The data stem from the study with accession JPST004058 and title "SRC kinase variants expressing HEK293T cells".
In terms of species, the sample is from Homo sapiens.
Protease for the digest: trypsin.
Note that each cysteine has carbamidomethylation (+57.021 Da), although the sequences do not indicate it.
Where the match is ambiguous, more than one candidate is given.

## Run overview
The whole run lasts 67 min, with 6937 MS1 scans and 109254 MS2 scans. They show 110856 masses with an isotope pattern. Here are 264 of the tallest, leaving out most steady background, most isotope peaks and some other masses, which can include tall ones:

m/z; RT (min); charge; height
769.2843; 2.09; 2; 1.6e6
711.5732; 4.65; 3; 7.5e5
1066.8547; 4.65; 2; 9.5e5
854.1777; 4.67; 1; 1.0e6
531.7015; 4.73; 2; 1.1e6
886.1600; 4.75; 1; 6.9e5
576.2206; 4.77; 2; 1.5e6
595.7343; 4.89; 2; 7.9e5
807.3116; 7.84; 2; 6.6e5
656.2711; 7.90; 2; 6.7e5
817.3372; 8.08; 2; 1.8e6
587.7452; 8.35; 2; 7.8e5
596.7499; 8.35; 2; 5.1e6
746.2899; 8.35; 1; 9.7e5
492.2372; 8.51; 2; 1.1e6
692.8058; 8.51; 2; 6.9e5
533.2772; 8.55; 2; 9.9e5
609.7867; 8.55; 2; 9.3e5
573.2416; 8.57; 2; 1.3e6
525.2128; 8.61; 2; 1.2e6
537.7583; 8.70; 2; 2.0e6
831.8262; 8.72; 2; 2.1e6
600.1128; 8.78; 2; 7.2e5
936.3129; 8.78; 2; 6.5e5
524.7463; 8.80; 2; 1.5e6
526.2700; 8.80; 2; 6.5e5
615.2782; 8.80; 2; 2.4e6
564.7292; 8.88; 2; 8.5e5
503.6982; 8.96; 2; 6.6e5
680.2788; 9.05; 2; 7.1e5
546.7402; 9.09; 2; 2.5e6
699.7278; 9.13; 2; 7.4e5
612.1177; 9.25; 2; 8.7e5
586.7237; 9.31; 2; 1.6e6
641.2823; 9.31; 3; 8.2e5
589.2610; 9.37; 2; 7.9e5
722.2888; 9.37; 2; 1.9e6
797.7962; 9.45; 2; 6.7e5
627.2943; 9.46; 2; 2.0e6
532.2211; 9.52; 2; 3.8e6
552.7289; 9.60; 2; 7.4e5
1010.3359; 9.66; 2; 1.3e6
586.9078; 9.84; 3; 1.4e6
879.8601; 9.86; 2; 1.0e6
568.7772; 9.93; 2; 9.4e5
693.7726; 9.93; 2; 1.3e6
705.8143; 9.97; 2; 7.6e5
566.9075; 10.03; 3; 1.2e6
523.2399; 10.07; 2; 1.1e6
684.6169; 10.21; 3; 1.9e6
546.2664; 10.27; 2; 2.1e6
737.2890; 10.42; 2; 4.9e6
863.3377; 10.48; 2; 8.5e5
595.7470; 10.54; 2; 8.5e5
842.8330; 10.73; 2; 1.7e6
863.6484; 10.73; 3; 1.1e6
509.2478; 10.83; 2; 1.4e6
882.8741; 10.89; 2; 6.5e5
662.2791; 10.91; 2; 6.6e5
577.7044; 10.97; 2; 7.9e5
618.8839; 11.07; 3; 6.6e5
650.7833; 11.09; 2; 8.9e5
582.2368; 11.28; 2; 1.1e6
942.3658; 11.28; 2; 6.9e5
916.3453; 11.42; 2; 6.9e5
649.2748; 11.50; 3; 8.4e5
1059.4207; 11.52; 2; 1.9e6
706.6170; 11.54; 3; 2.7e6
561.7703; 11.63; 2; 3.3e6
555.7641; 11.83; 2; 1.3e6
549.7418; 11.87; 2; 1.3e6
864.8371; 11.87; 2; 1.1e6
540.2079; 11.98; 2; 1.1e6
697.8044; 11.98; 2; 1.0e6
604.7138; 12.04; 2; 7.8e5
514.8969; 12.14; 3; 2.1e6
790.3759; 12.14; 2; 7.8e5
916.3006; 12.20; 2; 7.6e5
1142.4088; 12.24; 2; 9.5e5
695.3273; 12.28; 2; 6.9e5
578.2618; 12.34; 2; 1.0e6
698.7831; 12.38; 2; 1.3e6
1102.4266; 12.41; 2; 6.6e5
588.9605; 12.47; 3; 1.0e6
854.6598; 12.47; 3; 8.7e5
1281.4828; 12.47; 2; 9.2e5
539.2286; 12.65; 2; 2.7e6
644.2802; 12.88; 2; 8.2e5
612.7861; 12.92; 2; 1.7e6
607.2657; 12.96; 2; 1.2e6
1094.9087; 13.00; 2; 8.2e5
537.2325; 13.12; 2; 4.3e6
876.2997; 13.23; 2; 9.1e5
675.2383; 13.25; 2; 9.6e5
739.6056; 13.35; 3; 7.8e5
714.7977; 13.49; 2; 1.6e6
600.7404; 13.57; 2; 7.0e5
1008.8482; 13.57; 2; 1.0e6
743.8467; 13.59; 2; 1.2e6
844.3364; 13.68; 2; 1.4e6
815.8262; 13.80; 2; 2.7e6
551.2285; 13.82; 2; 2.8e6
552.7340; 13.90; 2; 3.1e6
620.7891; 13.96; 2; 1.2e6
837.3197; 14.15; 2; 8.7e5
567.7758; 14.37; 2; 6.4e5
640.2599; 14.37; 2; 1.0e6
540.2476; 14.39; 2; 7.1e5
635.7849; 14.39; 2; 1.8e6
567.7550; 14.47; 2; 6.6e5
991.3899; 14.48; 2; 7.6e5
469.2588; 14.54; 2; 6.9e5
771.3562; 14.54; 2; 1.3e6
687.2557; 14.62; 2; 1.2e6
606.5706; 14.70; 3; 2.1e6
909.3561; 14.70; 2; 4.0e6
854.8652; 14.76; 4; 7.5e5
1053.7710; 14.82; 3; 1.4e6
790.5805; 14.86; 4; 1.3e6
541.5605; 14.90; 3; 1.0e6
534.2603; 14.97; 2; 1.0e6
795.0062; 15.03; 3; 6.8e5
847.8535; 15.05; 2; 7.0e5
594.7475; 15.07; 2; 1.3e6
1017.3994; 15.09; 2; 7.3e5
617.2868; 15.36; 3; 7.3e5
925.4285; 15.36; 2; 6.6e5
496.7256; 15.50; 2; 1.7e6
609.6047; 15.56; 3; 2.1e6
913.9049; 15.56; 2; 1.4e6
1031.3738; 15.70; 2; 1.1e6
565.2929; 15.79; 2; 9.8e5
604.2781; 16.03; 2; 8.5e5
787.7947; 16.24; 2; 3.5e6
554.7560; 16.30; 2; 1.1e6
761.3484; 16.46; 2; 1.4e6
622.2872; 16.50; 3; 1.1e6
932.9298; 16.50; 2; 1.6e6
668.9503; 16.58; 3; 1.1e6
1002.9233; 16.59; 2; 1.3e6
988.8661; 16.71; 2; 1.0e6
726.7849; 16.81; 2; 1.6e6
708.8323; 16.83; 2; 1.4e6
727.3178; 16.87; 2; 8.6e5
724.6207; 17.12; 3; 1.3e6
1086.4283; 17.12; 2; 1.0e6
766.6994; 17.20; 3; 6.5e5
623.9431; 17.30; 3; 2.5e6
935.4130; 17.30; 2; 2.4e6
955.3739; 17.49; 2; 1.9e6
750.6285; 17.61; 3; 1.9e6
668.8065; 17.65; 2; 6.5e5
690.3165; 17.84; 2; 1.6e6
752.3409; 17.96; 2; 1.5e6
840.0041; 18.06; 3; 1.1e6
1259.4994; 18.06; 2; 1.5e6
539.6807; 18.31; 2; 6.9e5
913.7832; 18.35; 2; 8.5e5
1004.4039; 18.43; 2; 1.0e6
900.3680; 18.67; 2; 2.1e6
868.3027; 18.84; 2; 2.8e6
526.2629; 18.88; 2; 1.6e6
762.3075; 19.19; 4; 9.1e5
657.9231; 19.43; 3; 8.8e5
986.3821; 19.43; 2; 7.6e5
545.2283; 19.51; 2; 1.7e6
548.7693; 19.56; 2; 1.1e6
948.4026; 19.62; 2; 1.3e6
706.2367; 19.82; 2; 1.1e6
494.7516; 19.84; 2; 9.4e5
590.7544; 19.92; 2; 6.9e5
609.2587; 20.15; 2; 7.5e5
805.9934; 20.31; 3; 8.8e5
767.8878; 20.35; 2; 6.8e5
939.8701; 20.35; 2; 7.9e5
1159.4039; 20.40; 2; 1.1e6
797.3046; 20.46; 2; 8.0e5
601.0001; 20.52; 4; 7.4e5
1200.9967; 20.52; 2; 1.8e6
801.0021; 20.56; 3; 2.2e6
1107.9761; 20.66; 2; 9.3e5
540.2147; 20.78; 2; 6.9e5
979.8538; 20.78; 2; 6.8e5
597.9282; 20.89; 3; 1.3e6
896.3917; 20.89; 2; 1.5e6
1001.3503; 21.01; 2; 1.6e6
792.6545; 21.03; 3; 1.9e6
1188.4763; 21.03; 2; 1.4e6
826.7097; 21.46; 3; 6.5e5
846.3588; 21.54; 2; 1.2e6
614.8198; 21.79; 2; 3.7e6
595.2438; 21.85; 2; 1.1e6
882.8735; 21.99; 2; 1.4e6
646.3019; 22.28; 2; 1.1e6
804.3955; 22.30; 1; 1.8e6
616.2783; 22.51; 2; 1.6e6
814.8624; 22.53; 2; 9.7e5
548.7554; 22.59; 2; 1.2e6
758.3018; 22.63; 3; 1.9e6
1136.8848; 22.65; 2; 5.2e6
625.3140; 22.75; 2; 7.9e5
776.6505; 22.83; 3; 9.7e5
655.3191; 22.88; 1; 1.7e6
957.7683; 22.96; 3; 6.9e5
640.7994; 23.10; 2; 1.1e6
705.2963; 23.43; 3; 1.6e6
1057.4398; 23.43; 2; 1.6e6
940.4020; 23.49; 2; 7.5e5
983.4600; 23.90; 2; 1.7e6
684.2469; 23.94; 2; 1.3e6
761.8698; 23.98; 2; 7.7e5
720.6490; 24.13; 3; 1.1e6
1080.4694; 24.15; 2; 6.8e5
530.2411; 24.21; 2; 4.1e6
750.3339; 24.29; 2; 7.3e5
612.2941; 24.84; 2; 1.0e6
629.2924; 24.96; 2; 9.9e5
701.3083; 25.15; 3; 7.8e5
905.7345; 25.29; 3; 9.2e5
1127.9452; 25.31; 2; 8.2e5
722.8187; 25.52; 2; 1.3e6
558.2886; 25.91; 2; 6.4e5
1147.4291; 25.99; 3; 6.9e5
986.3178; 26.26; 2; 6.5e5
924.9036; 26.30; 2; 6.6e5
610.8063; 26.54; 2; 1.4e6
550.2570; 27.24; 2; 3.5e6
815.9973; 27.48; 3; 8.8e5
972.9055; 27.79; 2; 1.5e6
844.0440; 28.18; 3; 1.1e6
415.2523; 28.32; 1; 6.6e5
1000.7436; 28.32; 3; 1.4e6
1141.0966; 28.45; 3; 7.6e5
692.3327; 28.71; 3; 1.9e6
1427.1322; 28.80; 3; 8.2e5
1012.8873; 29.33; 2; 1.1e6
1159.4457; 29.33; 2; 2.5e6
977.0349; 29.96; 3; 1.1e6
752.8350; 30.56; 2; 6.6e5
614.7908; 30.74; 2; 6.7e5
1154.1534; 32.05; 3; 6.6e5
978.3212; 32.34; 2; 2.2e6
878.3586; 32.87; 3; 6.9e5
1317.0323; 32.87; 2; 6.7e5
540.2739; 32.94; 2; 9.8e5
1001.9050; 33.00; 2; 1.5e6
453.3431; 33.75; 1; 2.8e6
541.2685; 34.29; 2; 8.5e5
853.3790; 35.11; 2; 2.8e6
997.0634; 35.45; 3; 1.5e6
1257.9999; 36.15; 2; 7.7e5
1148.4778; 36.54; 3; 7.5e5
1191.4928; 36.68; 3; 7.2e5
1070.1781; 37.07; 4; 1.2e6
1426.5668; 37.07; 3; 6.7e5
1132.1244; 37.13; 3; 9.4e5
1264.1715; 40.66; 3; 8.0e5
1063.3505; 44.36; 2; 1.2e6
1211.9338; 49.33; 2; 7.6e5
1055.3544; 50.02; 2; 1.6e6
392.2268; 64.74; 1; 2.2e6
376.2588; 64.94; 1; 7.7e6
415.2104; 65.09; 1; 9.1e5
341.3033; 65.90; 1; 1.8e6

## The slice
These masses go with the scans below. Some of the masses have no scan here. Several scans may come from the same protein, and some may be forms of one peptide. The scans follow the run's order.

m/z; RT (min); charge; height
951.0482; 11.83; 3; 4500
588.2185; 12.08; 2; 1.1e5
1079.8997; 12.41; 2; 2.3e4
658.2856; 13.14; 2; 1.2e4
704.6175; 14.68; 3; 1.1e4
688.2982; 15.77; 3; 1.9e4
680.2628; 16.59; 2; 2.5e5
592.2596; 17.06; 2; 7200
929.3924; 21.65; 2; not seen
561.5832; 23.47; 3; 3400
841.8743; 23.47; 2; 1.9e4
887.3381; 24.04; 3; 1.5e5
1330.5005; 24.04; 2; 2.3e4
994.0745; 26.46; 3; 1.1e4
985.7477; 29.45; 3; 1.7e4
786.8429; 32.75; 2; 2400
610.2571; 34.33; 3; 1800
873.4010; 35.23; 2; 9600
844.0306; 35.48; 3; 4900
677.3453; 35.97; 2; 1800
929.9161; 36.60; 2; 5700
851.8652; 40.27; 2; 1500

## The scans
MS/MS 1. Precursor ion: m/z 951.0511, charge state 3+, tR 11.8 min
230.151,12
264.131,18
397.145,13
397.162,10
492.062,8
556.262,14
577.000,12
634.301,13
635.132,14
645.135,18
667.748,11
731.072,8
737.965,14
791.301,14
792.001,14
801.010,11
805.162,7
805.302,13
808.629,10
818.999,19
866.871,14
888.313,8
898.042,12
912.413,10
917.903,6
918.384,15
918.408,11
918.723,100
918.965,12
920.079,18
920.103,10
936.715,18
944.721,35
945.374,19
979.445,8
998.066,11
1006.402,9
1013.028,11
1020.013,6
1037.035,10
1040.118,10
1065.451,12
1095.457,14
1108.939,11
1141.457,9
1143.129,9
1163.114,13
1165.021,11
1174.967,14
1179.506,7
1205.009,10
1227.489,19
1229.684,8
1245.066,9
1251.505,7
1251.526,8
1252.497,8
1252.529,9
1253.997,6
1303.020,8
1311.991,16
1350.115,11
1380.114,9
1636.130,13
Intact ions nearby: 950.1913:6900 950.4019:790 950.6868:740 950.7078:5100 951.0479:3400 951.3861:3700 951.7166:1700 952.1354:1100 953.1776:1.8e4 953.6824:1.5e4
Interpretation: no peptide assigned

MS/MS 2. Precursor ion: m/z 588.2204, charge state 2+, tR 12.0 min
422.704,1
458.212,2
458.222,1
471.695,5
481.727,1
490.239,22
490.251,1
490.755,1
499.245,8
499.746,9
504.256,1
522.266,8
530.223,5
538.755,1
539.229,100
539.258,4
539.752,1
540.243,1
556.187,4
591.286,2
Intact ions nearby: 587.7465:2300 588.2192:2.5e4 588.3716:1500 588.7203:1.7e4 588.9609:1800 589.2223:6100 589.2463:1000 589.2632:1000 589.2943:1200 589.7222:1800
Interpretation: YS[Phospho]RS[Phospho]PYSR (moderate); Y[Phospho]SRS[Phospho]PYSR (very weak)
Matched peaks, taking the likeliest candidate: y4 (522.266) | y4-H2O (504.256) | y5-H3PO4 (591.286) | b4-H3PO4 (556.187) | p-H3PO4(2+) (539.229)

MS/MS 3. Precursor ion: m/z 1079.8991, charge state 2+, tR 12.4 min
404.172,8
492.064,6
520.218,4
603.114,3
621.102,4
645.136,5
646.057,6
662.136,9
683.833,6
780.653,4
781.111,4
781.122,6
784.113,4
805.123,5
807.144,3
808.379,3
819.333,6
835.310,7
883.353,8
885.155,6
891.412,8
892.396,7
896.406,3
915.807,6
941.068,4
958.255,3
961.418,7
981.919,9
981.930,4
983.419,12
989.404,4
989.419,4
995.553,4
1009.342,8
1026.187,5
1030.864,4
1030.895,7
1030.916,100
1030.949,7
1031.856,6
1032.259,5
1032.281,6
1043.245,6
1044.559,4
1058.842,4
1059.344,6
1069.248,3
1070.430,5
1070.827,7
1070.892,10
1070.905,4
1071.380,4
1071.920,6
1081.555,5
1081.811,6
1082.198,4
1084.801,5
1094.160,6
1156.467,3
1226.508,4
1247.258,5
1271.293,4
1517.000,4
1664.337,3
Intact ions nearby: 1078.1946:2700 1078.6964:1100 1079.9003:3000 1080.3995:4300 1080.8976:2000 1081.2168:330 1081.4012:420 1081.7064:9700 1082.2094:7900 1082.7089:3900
Interpretation: SQIRS[Phospho]RT[Phospho]PS[Phospho]ASNDDQQE (very weak); S[Phospho]QIRSRT[Phospho]PS[Phospho]ASNDDQQE (very weak)
Matched peaks, taking the likeliest candidate: y3 (404.172) | y7 (835.310) | y14(2+) (915.807) | b6 (808.379) | b7 (989.404) | b7-H3PO4 (891.412) | b10-H3PO4 (1226.508) | p-H3PO4(2+) (1030.916) | p-H2O(2+) (1070.892) | p-NH3(2+) (1071.380)

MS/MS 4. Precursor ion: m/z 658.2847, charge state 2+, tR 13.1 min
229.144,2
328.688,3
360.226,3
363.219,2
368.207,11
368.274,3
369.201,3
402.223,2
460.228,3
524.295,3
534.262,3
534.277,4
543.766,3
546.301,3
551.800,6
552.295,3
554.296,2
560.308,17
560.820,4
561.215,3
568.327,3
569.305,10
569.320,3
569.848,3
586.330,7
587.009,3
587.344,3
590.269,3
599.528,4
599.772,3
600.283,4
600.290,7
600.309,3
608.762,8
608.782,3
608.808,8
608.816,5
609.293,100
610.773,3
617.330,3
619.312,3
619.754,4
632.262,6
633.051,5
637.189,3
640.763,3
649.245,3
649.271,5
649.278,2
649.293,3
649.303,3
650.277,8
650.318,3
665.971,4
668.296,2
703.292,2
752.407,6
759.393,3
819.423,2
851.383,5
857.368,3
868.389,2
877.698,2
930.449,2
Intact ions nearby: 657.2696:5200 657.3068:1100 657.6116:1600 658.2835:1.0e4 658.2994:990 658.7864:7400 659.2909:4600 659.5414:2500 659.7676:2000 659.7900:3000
Interpretation: unknown

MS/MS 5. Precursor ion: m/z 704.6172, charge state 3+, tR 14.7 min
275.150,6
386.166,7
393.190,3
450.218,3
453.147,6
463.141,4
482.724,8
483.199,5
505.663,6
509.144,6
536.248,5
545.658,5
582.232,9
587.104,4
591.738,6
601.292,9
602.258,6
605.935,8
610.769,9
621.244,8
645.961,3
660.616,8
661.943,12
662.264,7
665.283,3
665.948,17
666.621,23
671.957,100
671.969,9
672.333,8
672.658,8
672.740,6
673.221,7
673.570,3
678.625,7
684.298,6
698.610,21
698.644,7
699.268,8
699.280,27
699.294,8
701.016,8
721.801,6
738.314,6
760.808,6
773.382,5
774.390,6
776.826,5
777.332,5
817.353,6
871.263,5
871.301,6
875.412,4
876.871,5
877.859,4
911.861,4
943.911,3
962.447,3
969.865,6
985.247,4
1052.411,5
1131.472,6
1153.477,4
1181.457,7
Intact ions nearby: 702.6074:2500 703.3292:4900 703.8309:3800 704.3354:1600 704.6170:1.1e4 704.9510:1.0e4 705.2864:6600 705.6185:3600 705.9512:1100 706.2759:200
Interpretation: ESRYEEEEEQSRS[Phospho]MSR (moderate); ESRYEEEEEQSRSMS[Phospho]R (very weak); ESRYEEEEEQS[Phospho]RSMSR (very weak)
Matched peaks, taking the likeliest candidate: y3 (393.190) | b4 (536.248) | b5 (665.283) | b8 (1052.411) | b9 (1181.457) | b12(2+) (776.826) | y5-NH3 (699.268) | y8-H3PO4 (962.447) | y10-H3PO4(2+) (610.769) | b9-H2O(2+) (582.232) | p-H3PO4(3+) (671.957) | p-H2O(3+) (698.610) | b12(2+) iso1 (777.332)

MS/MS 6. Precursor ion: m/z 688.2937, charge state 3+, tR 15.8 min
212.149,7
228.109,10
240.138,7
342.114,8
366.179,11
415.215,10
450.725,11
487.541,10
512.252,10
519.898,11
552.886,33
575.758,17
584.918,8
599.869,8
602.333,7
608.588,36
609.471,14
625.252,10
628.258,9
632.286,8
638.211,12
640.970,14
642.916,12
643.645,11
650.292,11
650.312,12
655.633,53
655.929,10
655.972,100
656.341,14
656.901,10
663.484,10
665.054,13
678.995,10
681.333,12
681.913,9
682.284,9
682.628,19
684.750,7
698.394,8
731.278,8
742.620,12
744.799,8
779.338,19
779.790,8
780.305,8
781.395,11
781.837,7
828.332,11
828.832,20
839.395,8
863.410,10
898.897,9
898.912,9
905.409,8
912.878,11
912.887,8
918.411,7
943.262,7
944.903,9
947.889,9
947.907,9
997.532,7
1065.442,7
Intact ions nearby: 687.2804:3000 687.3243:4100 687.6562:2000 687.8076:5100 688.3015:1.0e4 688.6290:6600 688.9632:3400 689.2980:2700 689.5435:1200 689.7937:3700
Interpretation: APAPAPPPSGSTSCGDRDS[Phospho]R (very weak); APAPAPPPSGSTS[Phospho]CGDRDSR (very weak); APAPAPPPS[Phospho]GSTSCGDRDSR (very weak); APAPAPPPSGS[Phospho]TSCGDRDSR (very weak)
Matched peaks, taking the likeliest candidate: y2 (342.114) | y13(2+) (731.278) | y14(2+) (779.790) | y15(2+) (828.332) | y17(3+) (608.588) | y18(2+) (947.889) | b3 (240.138) | b7 (602.333) | y15-H3PO4(2+) (779.338) | y18-H3PO4(2+) (898.897) | p-H3PO4(3+) (655.633) | p-H2O(3+) (682.284) | p-NH3(3+) (682.628) | p-H3PO4(3+) iso1 (655.972) | y15(2+) iso1 (828.832)

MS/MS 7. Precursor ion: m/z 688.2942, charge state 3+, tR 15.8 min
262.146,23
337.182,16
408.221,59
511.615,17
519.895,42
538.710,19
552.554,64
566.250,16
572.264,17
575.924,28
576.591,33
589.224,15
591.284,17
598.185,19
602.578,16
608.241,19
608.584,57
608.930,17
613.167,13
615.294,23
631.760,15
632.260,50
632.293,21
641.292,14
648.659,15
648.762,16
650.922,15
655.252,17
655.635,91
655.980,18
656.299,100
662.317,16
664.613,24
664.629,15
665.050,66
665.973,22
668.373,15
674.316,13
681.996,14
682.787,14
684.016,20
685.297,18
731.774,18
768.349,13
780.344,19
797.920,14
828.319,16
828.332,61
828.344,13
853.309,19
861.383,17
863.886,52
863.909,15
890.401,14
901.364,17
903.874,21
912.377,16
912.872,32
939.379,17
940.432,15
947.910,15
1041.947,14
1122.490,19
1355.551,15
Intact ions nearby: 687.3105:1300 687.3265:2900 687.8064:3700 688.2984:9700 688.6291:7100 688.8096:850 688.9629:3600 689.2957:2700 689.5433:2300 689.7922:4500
Interpretation: APAPAPPPS[Phospho]GSTSCGDRDSR (very weak); APAPAPPPSGSTS[Phospho]CGDRDSR (very weak); APAPAPPPSGS[Phospho]TSCGDRDSR (very weak); APAPAPPPSGST[Phospho]SCGDRDSR (very weak)
Matched peaks, taking the likeliest candidate: y2 (262.146) | y15(2+) (828.332) | y17(2+) (912.377) | y17(3+) (608.584) | y18(3+) (632.260) | y19(3+) (664.613) | b4 (337.182) | b5 (408.221) | b18(2+) (901.364) | y17-NH3(2+) (903.874) | y18-NH3(2+) (939.379) | p-H3PO4(3+) (655.635) | y17(2+) iso1 (912.872)

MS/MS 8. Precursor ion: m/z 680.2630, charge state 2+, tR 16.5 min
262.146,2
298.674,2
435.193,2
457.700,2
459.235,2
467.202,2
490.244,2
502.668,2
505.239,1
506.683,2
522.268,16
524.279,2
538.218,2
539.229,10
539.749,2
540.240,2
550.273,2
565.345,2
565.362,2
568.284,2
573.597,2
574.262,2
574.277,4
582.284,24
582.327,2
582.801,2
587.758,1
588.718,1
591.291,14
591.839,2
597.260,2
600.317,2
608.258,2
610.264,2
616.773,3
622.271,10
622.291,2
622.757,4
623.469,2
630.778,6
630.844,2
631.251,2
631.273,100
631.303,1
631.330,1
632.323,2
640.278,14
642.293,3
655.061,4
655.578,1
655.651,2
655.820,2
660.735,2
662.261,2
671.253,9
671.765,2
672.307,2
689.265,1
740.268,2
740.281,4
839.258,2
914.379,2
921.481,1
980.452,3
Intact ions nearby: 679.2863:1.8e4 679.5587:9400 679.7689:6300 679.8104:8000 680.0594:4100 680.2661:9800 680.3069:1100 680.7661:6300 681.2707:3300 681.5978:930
Interpretation: SPYS[Phospho]RS[Phospho]PYSR (strong); SPY[Phospho]SRS[Phospho]PYSR (very weak)
Matched peaks, taking the likeliest candidate: y2 (262.146) | y4 (522.268) | y5 (689.265) | y7(2+) (506.683) | b5 (671.253) | y4-NH3 (505.239) | y5-H3PO4 (591.291) | y7-H3PO4 (914.379) | y7-H3PO4(2+) (457.700) | y8-H3PO4(2+) (539.229) | y9-H3PO4(2+) (587.758) | b6-H3PO4 (740.281) | p-H3PO4(2+) (631.273)

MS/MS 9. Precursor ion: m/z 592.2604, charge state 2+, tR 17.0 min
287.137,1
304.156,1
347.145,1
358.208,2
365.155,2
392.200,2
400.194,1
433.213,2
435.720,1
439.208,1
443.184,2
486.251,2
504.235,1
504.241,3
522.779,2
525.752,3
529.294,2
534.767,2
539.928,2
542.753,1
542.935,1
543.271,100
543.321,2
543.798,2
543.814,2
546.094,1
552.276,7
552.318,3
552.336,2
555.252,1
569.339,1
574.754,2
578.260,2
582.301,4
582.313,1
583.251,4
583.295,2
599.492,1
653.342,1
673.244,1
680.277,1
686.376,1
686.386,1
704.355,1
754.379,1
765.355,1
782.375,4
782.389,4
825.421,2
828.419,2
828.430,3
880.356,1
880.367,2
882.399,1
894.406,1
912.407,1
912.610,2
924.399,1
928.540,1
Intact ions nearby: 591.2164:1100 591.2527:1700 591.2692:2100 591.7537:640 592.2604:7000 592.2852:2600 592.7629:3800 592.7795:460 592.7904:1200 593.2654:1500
Interpretation: no reliable match

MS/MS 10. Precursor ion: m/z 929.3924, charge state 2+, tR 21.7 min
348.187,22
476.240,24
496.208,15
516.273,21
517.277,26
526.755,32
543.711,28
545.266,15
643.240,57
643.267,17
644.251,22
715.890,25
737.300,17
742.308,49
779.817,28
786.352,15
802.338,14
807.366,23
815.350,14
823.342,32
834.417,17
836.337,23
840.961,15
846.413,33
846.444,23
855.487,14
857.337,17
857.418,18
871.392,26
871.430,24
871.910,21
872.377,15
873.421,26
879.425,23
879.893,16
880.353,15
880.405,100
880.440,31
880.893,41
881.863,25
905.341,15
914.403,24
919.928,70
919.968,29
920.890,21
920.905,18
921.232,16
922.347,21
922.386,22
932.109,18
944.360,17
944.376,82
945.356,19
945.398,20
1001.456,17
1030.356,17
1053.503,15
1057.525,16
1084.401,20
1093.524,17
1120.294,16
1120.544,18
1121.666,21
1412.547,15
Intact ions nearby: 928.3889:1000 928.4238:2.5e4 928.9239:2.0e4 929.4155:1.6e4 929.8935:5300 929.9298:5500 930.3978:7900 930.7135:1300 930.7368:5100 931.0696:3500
Interpretation: AVEQEDELSDVS[Phospho]QGGSK (moderate); AVEQEDELSDVSQGGS[Phospho]K (very weak)
Matched peaks, taking the likeliest candidate: y4 (348.187) | y5 (476.240) | y6 (643.240) | y7 (742.308) | y8 (857.337) | y9 (944.376) | y14(2+) (779.817) | b8 (914.403) | b9 (1001.456) | y6-H3PO4 (545.266) | y13-H2O (1412.547) | p-H3PO4(2+) (880.405) | p-NH3(2+) (920.890)

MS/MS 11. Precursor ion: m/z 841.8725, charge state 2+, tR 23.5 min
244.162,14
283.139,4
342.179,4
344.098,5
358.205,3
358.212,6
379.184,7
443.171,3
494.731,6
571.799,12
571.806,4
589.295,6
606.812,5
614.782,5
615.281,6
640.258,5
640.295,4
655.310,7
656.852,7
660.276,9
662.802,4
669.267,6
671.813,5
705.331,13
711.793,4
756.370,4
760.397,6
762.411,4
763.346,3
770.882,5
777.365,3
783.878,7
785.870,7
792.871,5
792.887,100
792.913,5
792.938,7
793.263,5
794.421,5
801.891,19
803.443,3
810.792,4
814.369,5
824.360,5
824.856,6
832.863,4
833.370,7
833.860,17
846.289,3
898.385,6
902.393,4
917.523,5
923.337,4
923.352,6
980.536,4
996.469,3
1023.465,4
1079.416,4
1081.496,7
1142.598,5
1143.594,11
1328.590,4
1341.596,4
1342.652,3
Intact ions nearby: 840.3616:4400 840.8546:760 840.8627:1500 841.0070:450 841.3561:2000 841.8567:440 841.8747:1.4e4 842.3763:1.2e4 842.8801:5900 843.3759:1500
Interpretation: GGCVS[Phospho]PERGPTFNPK (strong)
Matched peaks: y2 (244.162) | y3 (358.212) | y7 (760.397) | y10 (1142.598) | y10(2+) (571.799) | y11(2+) (655.310) | b8 (923.337) | y5-NH3 (589.295) | b5-H3PO4 (443.171) | b7-H3PO4 (669.267) | b13-H3PO4 (1341.596) | b13-NH3(2+) (711.793) | p-H3PO4(2+) (792.887) | p-H2O(2+) (832.863) | p-NH3(2+) (833.370)

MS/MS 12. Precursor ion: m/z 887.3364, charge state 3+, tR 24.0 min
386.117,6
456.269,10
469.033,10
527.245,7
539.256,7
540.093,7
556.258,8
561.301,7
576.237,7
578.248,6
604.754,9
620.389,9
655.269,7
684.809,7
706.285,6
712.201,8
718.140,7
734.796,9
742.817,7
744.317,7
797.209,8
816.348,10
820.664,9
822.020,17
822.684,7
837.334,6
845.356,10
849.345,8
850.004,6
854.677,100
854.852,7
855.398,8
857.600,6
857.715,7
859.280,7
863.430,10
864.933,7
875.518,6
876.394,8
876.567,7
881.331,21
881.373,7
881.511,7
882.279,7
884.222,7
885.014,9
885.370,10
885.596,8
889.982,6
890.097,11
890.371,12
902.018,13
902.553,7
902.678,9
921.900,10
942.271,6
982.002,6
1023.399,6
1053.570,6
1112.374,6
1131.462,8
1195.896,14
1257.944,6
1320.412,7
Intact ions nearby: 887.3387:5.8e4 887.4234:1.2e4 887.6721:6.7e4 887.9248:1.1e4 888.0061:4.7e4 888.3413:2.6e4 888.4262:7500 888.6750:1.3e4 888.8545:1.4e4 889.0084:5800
Interpretation: RLPALS[Phospho]HS[Phospho]EGEEDEDEEEDEGK (strong)
Matched peaks: y6 (706.285) | y20(2+) (1195.896) | b9(2+) (576.237) | b10(2+) (604.754) | b6-H3PO4 (620.389) | b9-H3PO4(2+) (527.245) | b12-H3PO4(2+) (684.809) | p-H3PO4(3+) (854.677) | p-H2O(3+) (881.331)

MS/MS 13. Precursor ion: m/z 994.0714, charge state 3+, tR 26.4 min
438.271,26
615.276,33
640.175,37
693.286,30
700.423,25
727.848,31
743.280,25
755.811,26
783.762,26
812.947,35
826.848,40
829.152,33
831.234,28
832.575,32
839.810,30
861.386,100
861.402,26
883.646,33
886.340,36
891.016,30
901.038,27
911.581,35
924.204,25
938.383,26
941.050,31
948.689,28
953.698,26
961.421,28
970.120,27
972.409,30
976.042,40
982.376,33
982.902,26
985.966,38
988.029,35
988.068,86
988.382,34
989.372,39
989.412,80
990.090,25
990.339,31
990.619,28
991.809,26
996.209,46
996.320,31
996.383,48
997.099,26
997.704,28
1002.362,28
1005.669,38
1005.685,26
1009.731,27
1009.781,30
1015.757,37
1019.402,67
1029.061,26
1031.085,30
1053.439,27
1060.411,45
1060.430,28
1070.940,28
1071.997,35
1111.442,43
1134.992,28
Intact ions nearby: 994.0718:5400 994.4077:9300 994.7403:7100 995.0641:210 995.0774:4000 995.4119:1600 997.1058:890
Interpretation: no peptide assigned

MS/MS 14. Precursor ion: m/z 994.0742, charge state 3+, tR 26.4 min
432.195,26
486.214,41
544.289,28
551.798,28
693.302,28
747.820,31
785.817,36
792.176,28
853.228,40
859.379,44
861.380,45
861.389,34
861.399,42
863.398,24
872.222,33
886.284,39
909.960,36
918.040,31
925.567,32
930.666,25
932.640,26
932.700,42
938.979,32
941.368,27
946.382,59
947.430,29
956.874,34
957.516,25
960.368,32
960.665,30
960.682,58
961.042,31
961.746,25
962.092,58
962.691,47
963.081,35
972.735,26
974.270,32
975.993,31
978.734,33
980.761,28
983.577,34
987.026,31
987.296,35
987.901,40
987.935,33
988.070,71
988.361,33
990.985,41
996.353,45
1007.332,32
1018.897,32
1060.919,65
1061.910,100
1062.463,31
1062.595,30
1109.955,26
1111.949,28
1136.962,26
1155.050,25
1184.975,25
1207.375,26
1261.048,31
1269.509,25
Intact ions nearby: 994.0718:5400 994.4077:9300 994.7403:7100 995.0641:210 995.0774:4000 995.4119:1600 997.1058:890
Interpretation: ALEEGDGSVSGSS[Phospho]PRS[Phospho]DISQPASQDGMR (very weak); ALEEGDGSVSGSSPRS[Phospho]DIS[Phospho]QPASQDGMR (very weak); ALEEGDGSVSGSS[Phospho]PRSDIS[Phospho]QPASQDGMR (very weak); ALEEGDGSVSGS[Phospho]S[Phospho]PRSDISQPASQDGMR (very weak)
Matched peaks, taking the likeliest candidate: y6 (693.302) | y8 (861.389) | y16(2+) (946.382) | y19(2+) (1061.910) | y24(2+) (1269.509) | y26(3+) (932.700) | y9-H2O(2+) (486.214) | y20-H3PO4(2+) (1062.463) | p-H2O(3+) (988.070)

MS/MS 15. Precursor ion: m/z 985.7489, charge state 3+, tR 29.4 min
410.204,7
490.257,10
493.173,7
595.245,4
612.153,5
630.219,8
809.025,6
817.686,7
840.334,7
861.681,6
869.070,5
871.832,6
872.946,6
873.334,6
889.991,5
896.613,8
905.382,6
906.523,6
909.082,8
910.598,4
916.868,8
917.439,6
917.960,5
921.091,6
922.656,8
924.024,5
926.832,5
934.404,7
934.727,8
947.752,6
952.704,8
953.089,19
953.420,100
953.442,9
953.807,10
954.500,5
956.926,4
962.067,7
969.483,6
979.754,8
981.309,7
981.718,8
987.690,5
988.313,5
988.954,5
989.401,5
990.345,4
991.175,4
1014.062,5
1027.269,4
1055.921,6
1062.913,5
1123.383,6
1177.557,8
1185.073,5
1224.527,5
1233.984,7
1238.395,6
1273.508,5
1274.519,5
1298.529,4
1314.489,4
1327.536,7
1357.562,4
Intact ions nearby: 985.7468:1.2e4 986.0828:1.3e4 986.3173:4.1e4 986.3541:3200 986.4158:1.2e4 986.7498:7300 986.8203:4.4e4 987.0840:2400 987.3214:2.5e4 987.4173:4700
Interpretation: GPSPAPASS[Phospho]PKREVLYDS[Phospho]EGLS[Phospho]GEER (very weak); GPSPAPASSPKREVLY[Phospho]DS[Phospho]EGLS[Phospho]GEER (very weak); GPSPAPAS[Phospho]SPKREVLYDS[Phospho]EGLS[Phospho]GEER (very weak)
Matched peaks, taking the likeliest candidate: y10 (1238.395) | y14(2+) (871.832) | y21(2+) (1273.508) | y23(2+) (1357.562) | y23(3+) (905.382) | b5 (410.204) | y21-H3PO4(2+) (1224.527) | p-H3PO4(3+) (953.089)

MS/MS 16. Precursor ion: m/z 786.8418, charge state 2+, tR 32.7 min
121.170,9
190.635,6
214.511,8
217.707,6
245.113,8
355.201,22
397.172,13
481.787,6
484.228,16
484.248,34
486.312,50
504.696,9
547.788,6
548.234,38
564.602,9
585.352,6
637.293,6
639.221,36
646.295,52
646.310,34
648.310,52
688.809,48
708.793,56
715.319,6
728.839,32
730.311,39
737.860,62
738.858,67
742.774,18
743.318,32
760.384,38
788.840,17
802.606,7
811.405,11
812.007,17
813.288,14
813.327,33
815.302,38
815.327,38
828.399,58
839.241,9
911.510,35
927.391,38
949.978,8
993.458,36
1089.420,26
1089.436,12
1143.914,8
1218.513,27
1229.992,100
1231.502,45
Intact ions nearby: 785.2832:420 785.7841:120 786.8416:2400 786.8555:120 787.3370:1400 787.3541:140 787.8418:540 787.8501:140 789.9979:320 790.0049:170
Interpretation: VGPTEYLS[Phospho]PDMQR (very strong)
Matched peaks: y5 (646.295) | y6 (813.288) | y8 (1089.436) | y11(2+) (708.793) | b4 (355.201) | b5 (484.248) | b7 (760.384) | b8 (927.391) | y6-H3PO4 (715.319) | y7-H3PO4 (828.399) | p-H3PO4(2+) (737.860)

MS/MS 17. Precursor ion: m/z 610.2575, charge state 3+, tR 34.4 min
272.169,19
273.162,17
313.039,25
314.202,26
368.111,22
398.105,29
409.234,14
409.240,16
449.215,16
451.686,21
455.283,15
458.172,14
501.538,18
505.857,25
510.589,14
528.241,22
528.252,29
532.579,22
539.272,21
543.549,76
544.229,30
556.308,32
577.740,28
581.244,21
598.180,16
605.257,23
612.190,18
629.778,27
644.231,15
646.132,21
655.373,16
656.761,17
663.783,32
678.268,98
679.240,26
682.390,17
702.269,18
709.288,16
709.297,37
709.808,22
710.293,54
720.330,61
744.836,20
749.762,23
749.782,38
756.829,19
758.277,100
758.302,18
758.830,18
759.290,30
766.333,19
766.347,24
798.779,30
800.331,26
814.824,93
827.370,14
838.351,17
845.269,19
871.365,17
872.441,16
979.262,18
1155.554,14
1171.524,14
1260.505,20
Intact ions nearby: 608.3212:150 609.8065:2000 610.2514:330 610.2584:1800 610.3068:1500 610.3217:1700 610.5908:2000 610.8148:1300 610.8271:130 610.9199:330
Interpretation: SILCSDSDS[Phospho]EVFHPR (weak); SILCSDS[Phospho]DSEVFHPR (very weak)
Matched peaks, taking the likeliest candidate: y2 (272.169) | y3 (409.234) | y4 (556.308) | y5 (655.373) | y11(2+) (678.268) | y12(2+) (758.277) | y12(3+) (505.857) | y13(2+) (814.824) | y13(3+) (543.549) | y14(2+) (871.365) | y14(3+) (581.244) | b3 (314.202) | y4-NH3 (539.272) | y9-H3PO4(2+) (528.252) | y12-H3PO4(2+) (709.297) | y12-NH3(2+) (749.762)

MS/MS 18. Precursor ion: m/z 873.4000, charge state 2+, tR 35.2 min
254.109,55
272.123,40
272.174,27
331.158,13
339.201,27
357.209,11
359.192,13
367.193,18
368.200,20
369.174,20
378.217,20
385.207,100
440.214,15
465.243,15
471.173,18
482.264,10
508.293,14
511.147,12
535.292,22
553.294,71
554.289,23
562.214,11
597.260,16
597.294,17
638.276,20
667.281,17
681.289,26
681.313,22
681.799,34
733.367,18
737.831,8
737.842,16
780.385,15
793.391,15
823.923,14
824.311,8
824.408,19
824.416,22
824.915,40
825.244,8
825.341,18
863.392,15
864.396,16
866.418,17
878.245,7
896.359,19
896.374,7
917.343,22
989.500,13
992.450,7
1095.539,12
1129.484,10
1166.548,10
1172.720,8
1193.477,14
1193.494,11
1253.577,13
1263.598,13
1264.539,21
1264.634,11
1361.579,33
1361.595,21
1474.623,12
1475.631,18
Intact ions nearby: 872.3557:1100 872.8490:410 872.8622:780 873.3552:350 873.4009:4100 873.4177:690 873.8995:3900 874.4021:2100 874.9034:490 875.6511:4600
Interpretation: PSSIPAPAEAEAWS[Phospho]PR (strong)
Matched peaks: y2 (272.174) | y6 (825.341) | y7 (896.359) | y10 (1193.494) | y10(2+) (597.260) | y11 (1264.539) | y12 (1361.595) | y12(2+) (681.289) | y13(2+) (737.842) | b3 (272.123) | b4 (385.207) | b5 (482.264) | b6 (553.294) | b14 (1474.623) | y10-H3PO4 (1095.539) | y11-H3PO4 (1166.548) | y12-H3PO4 (1263.598) | b3-H2O (254.109) | b4-H2O (367.193) | b6-H2O (535.292) | p-H3PO4(2+) (824.408) | p-H2O(2+) (864.396) | int APAE (369.174) | b14 iso1 (1475.631)

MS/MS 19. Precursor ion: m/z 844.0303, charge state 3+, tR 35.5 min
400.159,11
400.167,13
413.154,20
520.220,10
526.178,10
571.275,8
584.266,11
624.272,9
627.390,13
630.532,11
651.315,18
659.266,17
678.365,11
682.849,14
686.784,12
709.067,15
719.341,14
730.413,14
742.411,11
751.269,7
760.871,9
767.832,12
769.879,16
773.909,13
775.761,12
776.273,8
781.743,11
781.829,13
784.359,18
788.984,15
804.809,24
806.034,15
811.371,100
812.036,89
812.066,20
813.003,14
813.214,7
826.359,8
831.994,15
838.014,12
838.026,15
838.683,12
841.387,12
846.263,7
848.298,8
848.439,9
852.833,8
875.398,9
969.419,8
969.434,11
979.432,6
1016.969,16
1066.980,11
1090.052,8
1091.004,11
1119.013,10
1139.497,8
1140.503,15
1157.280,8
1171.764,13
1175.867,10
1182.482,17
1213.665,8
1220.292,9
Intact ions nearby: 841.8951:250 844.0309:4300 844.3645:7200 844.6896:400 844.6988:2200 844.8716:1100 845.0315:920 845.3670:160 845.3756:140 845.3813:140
Interpretation: DHFGLEGDEESTMLEDSVS[Phospho]PKK (moderate); DHFGLEGDEESTMLEDS[Phospho]VSPKK (very weak)
Matched peaks, taking the likeliest candidate: y8 (969.434) | y20(2+) (1139.497) | b3 (400.159) | b12(2+) (659.266) | y6-H3PO4 (627.390) | y7-H3PO4 (742.411) | y19-H3PO4(2+) (1016.969) | p-H3PO4(3+) (811.371) | p-H2O(3+) (838.026)

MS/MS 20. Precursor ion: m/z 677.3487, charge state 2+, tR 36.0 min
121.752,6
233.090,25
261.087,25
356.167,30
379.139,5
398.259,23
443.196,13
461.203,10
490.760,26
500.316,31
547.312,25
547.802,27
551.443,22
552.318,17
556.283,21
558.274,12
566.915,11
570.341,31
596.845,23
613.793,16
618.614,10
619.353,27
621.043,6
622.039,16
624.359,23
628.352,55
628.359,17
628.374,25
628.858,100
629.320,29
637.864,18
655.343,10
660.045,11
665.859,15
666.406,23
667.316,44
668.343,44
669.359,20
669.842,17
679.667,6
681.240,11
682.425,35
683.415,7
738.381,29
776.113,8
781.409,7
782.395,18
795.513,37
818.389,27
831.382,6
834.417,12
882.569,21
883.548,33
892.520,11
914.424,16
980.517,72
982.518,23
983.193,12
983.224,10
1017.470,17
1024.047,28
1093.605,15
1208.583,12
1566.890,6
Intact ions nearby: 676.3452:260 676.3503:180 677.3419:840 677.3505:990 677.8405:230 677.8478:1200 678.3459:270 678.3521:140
Interpretation: EMISLLS[Phospho]PQKK (very strong)
Matched peaks: y4 (500.316) | y5 (667.316) | y8 (980.517) | y8(2+) (490.760) | y9 (1093.605) | y9(2+) (547.312) | b2 (261.087) | b4 (461.203) | y6-H3PO4 (682.425) | y7-H3PO4 (795.513) | y7-H3PO4(2+) (398.259) | b3-H2O (356.167) | b4-H2O (443.196) | b5-H2O (556.283) | b6-H2O (669.359) | p-H3PO4(2+) (628.359) | p-H2O(2+) (668.343)

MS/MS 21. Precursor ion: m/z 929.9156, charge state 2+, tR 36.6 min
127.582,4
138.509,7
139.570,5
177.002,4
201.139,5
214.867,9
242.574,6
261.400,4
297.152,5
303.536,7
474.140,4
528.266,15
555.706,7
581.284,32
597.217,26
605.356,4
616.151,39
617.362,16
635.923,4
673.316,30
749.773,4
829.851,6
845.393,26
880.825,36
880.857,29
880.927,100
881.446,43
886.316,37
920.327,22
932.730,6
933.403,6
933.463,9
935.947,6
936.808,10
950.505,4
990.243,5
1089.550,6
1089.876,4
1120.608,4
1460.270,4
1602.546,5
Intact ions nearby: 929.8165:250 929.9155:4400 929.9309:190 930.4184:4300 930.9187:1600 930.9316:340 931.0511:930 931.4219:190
Interpretation: RS[Phospho]SWSSDEGIGEVLEK (weak); RSS[Phospho]WSSDEGIGEVLEK (very weak); RSSWSS[Phospho]DEGIGEVLEK (very weak); RSSWS[Phospho]SDEGIGEVLEK (very weak)
Matched peaks, taking the likeliest candidate: y5 (617.362) | b4 (597.217) | b7 (886.316) | b6-H3PO4 (673.316) | p-H3PO4(2+) (880.927)

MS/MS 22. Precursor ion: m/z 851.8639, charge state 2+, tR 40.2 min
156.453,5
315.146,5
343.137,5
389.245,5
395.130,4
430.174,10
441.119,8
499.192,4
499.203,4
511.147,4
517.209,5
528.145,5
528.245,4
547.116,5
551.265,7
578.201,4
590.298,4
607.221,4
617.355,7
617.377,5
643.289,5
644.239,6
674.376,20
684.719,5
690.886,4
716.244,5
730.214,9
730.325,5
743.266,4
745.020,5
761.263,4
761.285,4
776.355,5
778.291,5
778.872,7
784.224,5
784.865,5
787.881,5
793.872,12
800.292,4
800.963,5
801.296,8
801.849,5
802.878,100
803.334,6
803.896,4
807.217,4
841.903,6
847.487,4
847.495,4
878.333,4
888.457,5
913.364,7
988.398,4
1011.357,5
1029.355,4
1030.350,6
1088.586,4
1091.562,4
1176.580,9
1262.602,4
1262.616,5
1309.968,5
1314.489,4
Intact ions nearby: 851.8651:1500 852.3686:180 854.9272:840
Interpretation: S[Phospho]SWSSDEGIGEVLEK (moderate); SS[Phospho]WSSDEGIGEVLEK (very weak)
Matched peaks, taking the likeliest candidate: y3 (389.245) | y5 (617.355) | y6 (674.376) | y12 (1262.616) | b3 (441.119) | b4 (528.145) | b6 (730.214) | b9 (1029.355) | b12 (1314.489) | b3-H3PO4 (343.137) | b4-H3PO4 (430.174) | b5-H3PO4 (517.209) | b7-H3PO4 (761.263) | b9-H2O (1011.357) | b10-H3PO4 (988.398) | p-H3PO4(2+) (802.878)

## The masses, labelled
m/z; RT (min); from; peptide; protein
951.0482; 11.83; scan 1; unknown; -
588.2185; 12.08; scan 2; YS[Phospho]RS[Phospho]PYSR (site uncertain); SRSF8
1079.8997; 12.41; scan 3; SQIRS[Phospho]RT[Phospho]PS[Phospho]ASNDDQQE (only a guess); SGTA, if the peptide is right
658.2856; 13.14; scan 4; unknown; -
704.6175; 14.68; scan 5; ESRYEEEEEQSRS[Phospho]MSR (site uncertain); SUPT16H
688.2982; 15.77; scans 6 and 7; APAPAPPPSGSTSCGDRDS[Phospho]R (only a guess); SCAF1, if the peptide is right
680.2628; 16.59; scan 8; SPYS[Phospho]RS[Phospho]PYSR (site uncertain); SRSF8
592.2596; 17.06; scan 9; unknown; -
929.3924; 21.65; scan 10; AVEQEDELSDVS[Phospho]QGGSK (site uncertain); SPAG9
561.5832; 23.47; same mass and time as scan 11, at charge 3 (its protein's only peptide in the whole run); GGCVS[Phospho]PERGPTFNPK; ZNF777 (rests on one peptide)
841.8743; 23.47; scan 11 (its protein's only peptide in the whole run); GGCVS[Phospho]PERGPTFNPK; ZNF777 (rests on one peptide)
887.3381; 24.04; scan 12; RLPALS[Phospho]HS[Phospho]EGEEDEDEEEDEGK; BRPF1
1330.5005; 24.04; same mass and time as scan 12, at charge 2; RLPALS[Phospho]HS[Phospho]EGEEDEDEEEDEGK; BRPF1
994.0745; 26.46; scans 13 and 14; ALEEGDGSVSGSS[Phospho]PRS[Phospho]DISQPASQDGMR (only a guess); FNBP4, if the peptide is right
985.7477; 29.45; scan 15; GPSPAPASS[Phospho]PKREVLYDS[Phospho]EGLS[Phospho]GEER (only a guess); SCAF1, if the peptide is right
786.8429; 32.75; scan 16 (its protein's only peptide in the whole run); VGPTEYLS[Phospho]PDMQR; HOMEZ (rests on one peptide)
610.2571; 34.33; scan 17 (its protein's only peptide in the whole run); SILCSDSDS[Phospho]EVFHPR (site uncertain); KIAA0232 (rests on one peptide)
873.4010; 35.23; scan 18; PSSIPAPAEAEAWS[Phospho]PR; IRAK1
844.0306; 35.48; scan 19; DHFGLEGDEESTMLEDSVS[Phospho]PKK (site uncertain); TLN1
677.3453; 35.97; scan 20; EMISLLS[Phospho]PQKK; SSX2IP
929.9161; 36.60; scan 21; RS[Phospho]SWSSDEGIGEVLEK (site uncertain); TMEM94
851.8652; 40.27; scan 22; S[Phospho]SWSSDEGIGEVLEK (site uncertain); TMEM94

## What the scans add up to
- Scans 2 and 8: 2 peptides of Serine/arginine-rich splicing factor 8 (SRSF8, Q9BRL6). These scans cover residues 155-167 of its 282 residues.
- Scans 21 and 22: 2 peptides of Transmembrane protein 94 (TMEM94, Q12767). These scans cover residues 796-811 of its 1356 residues.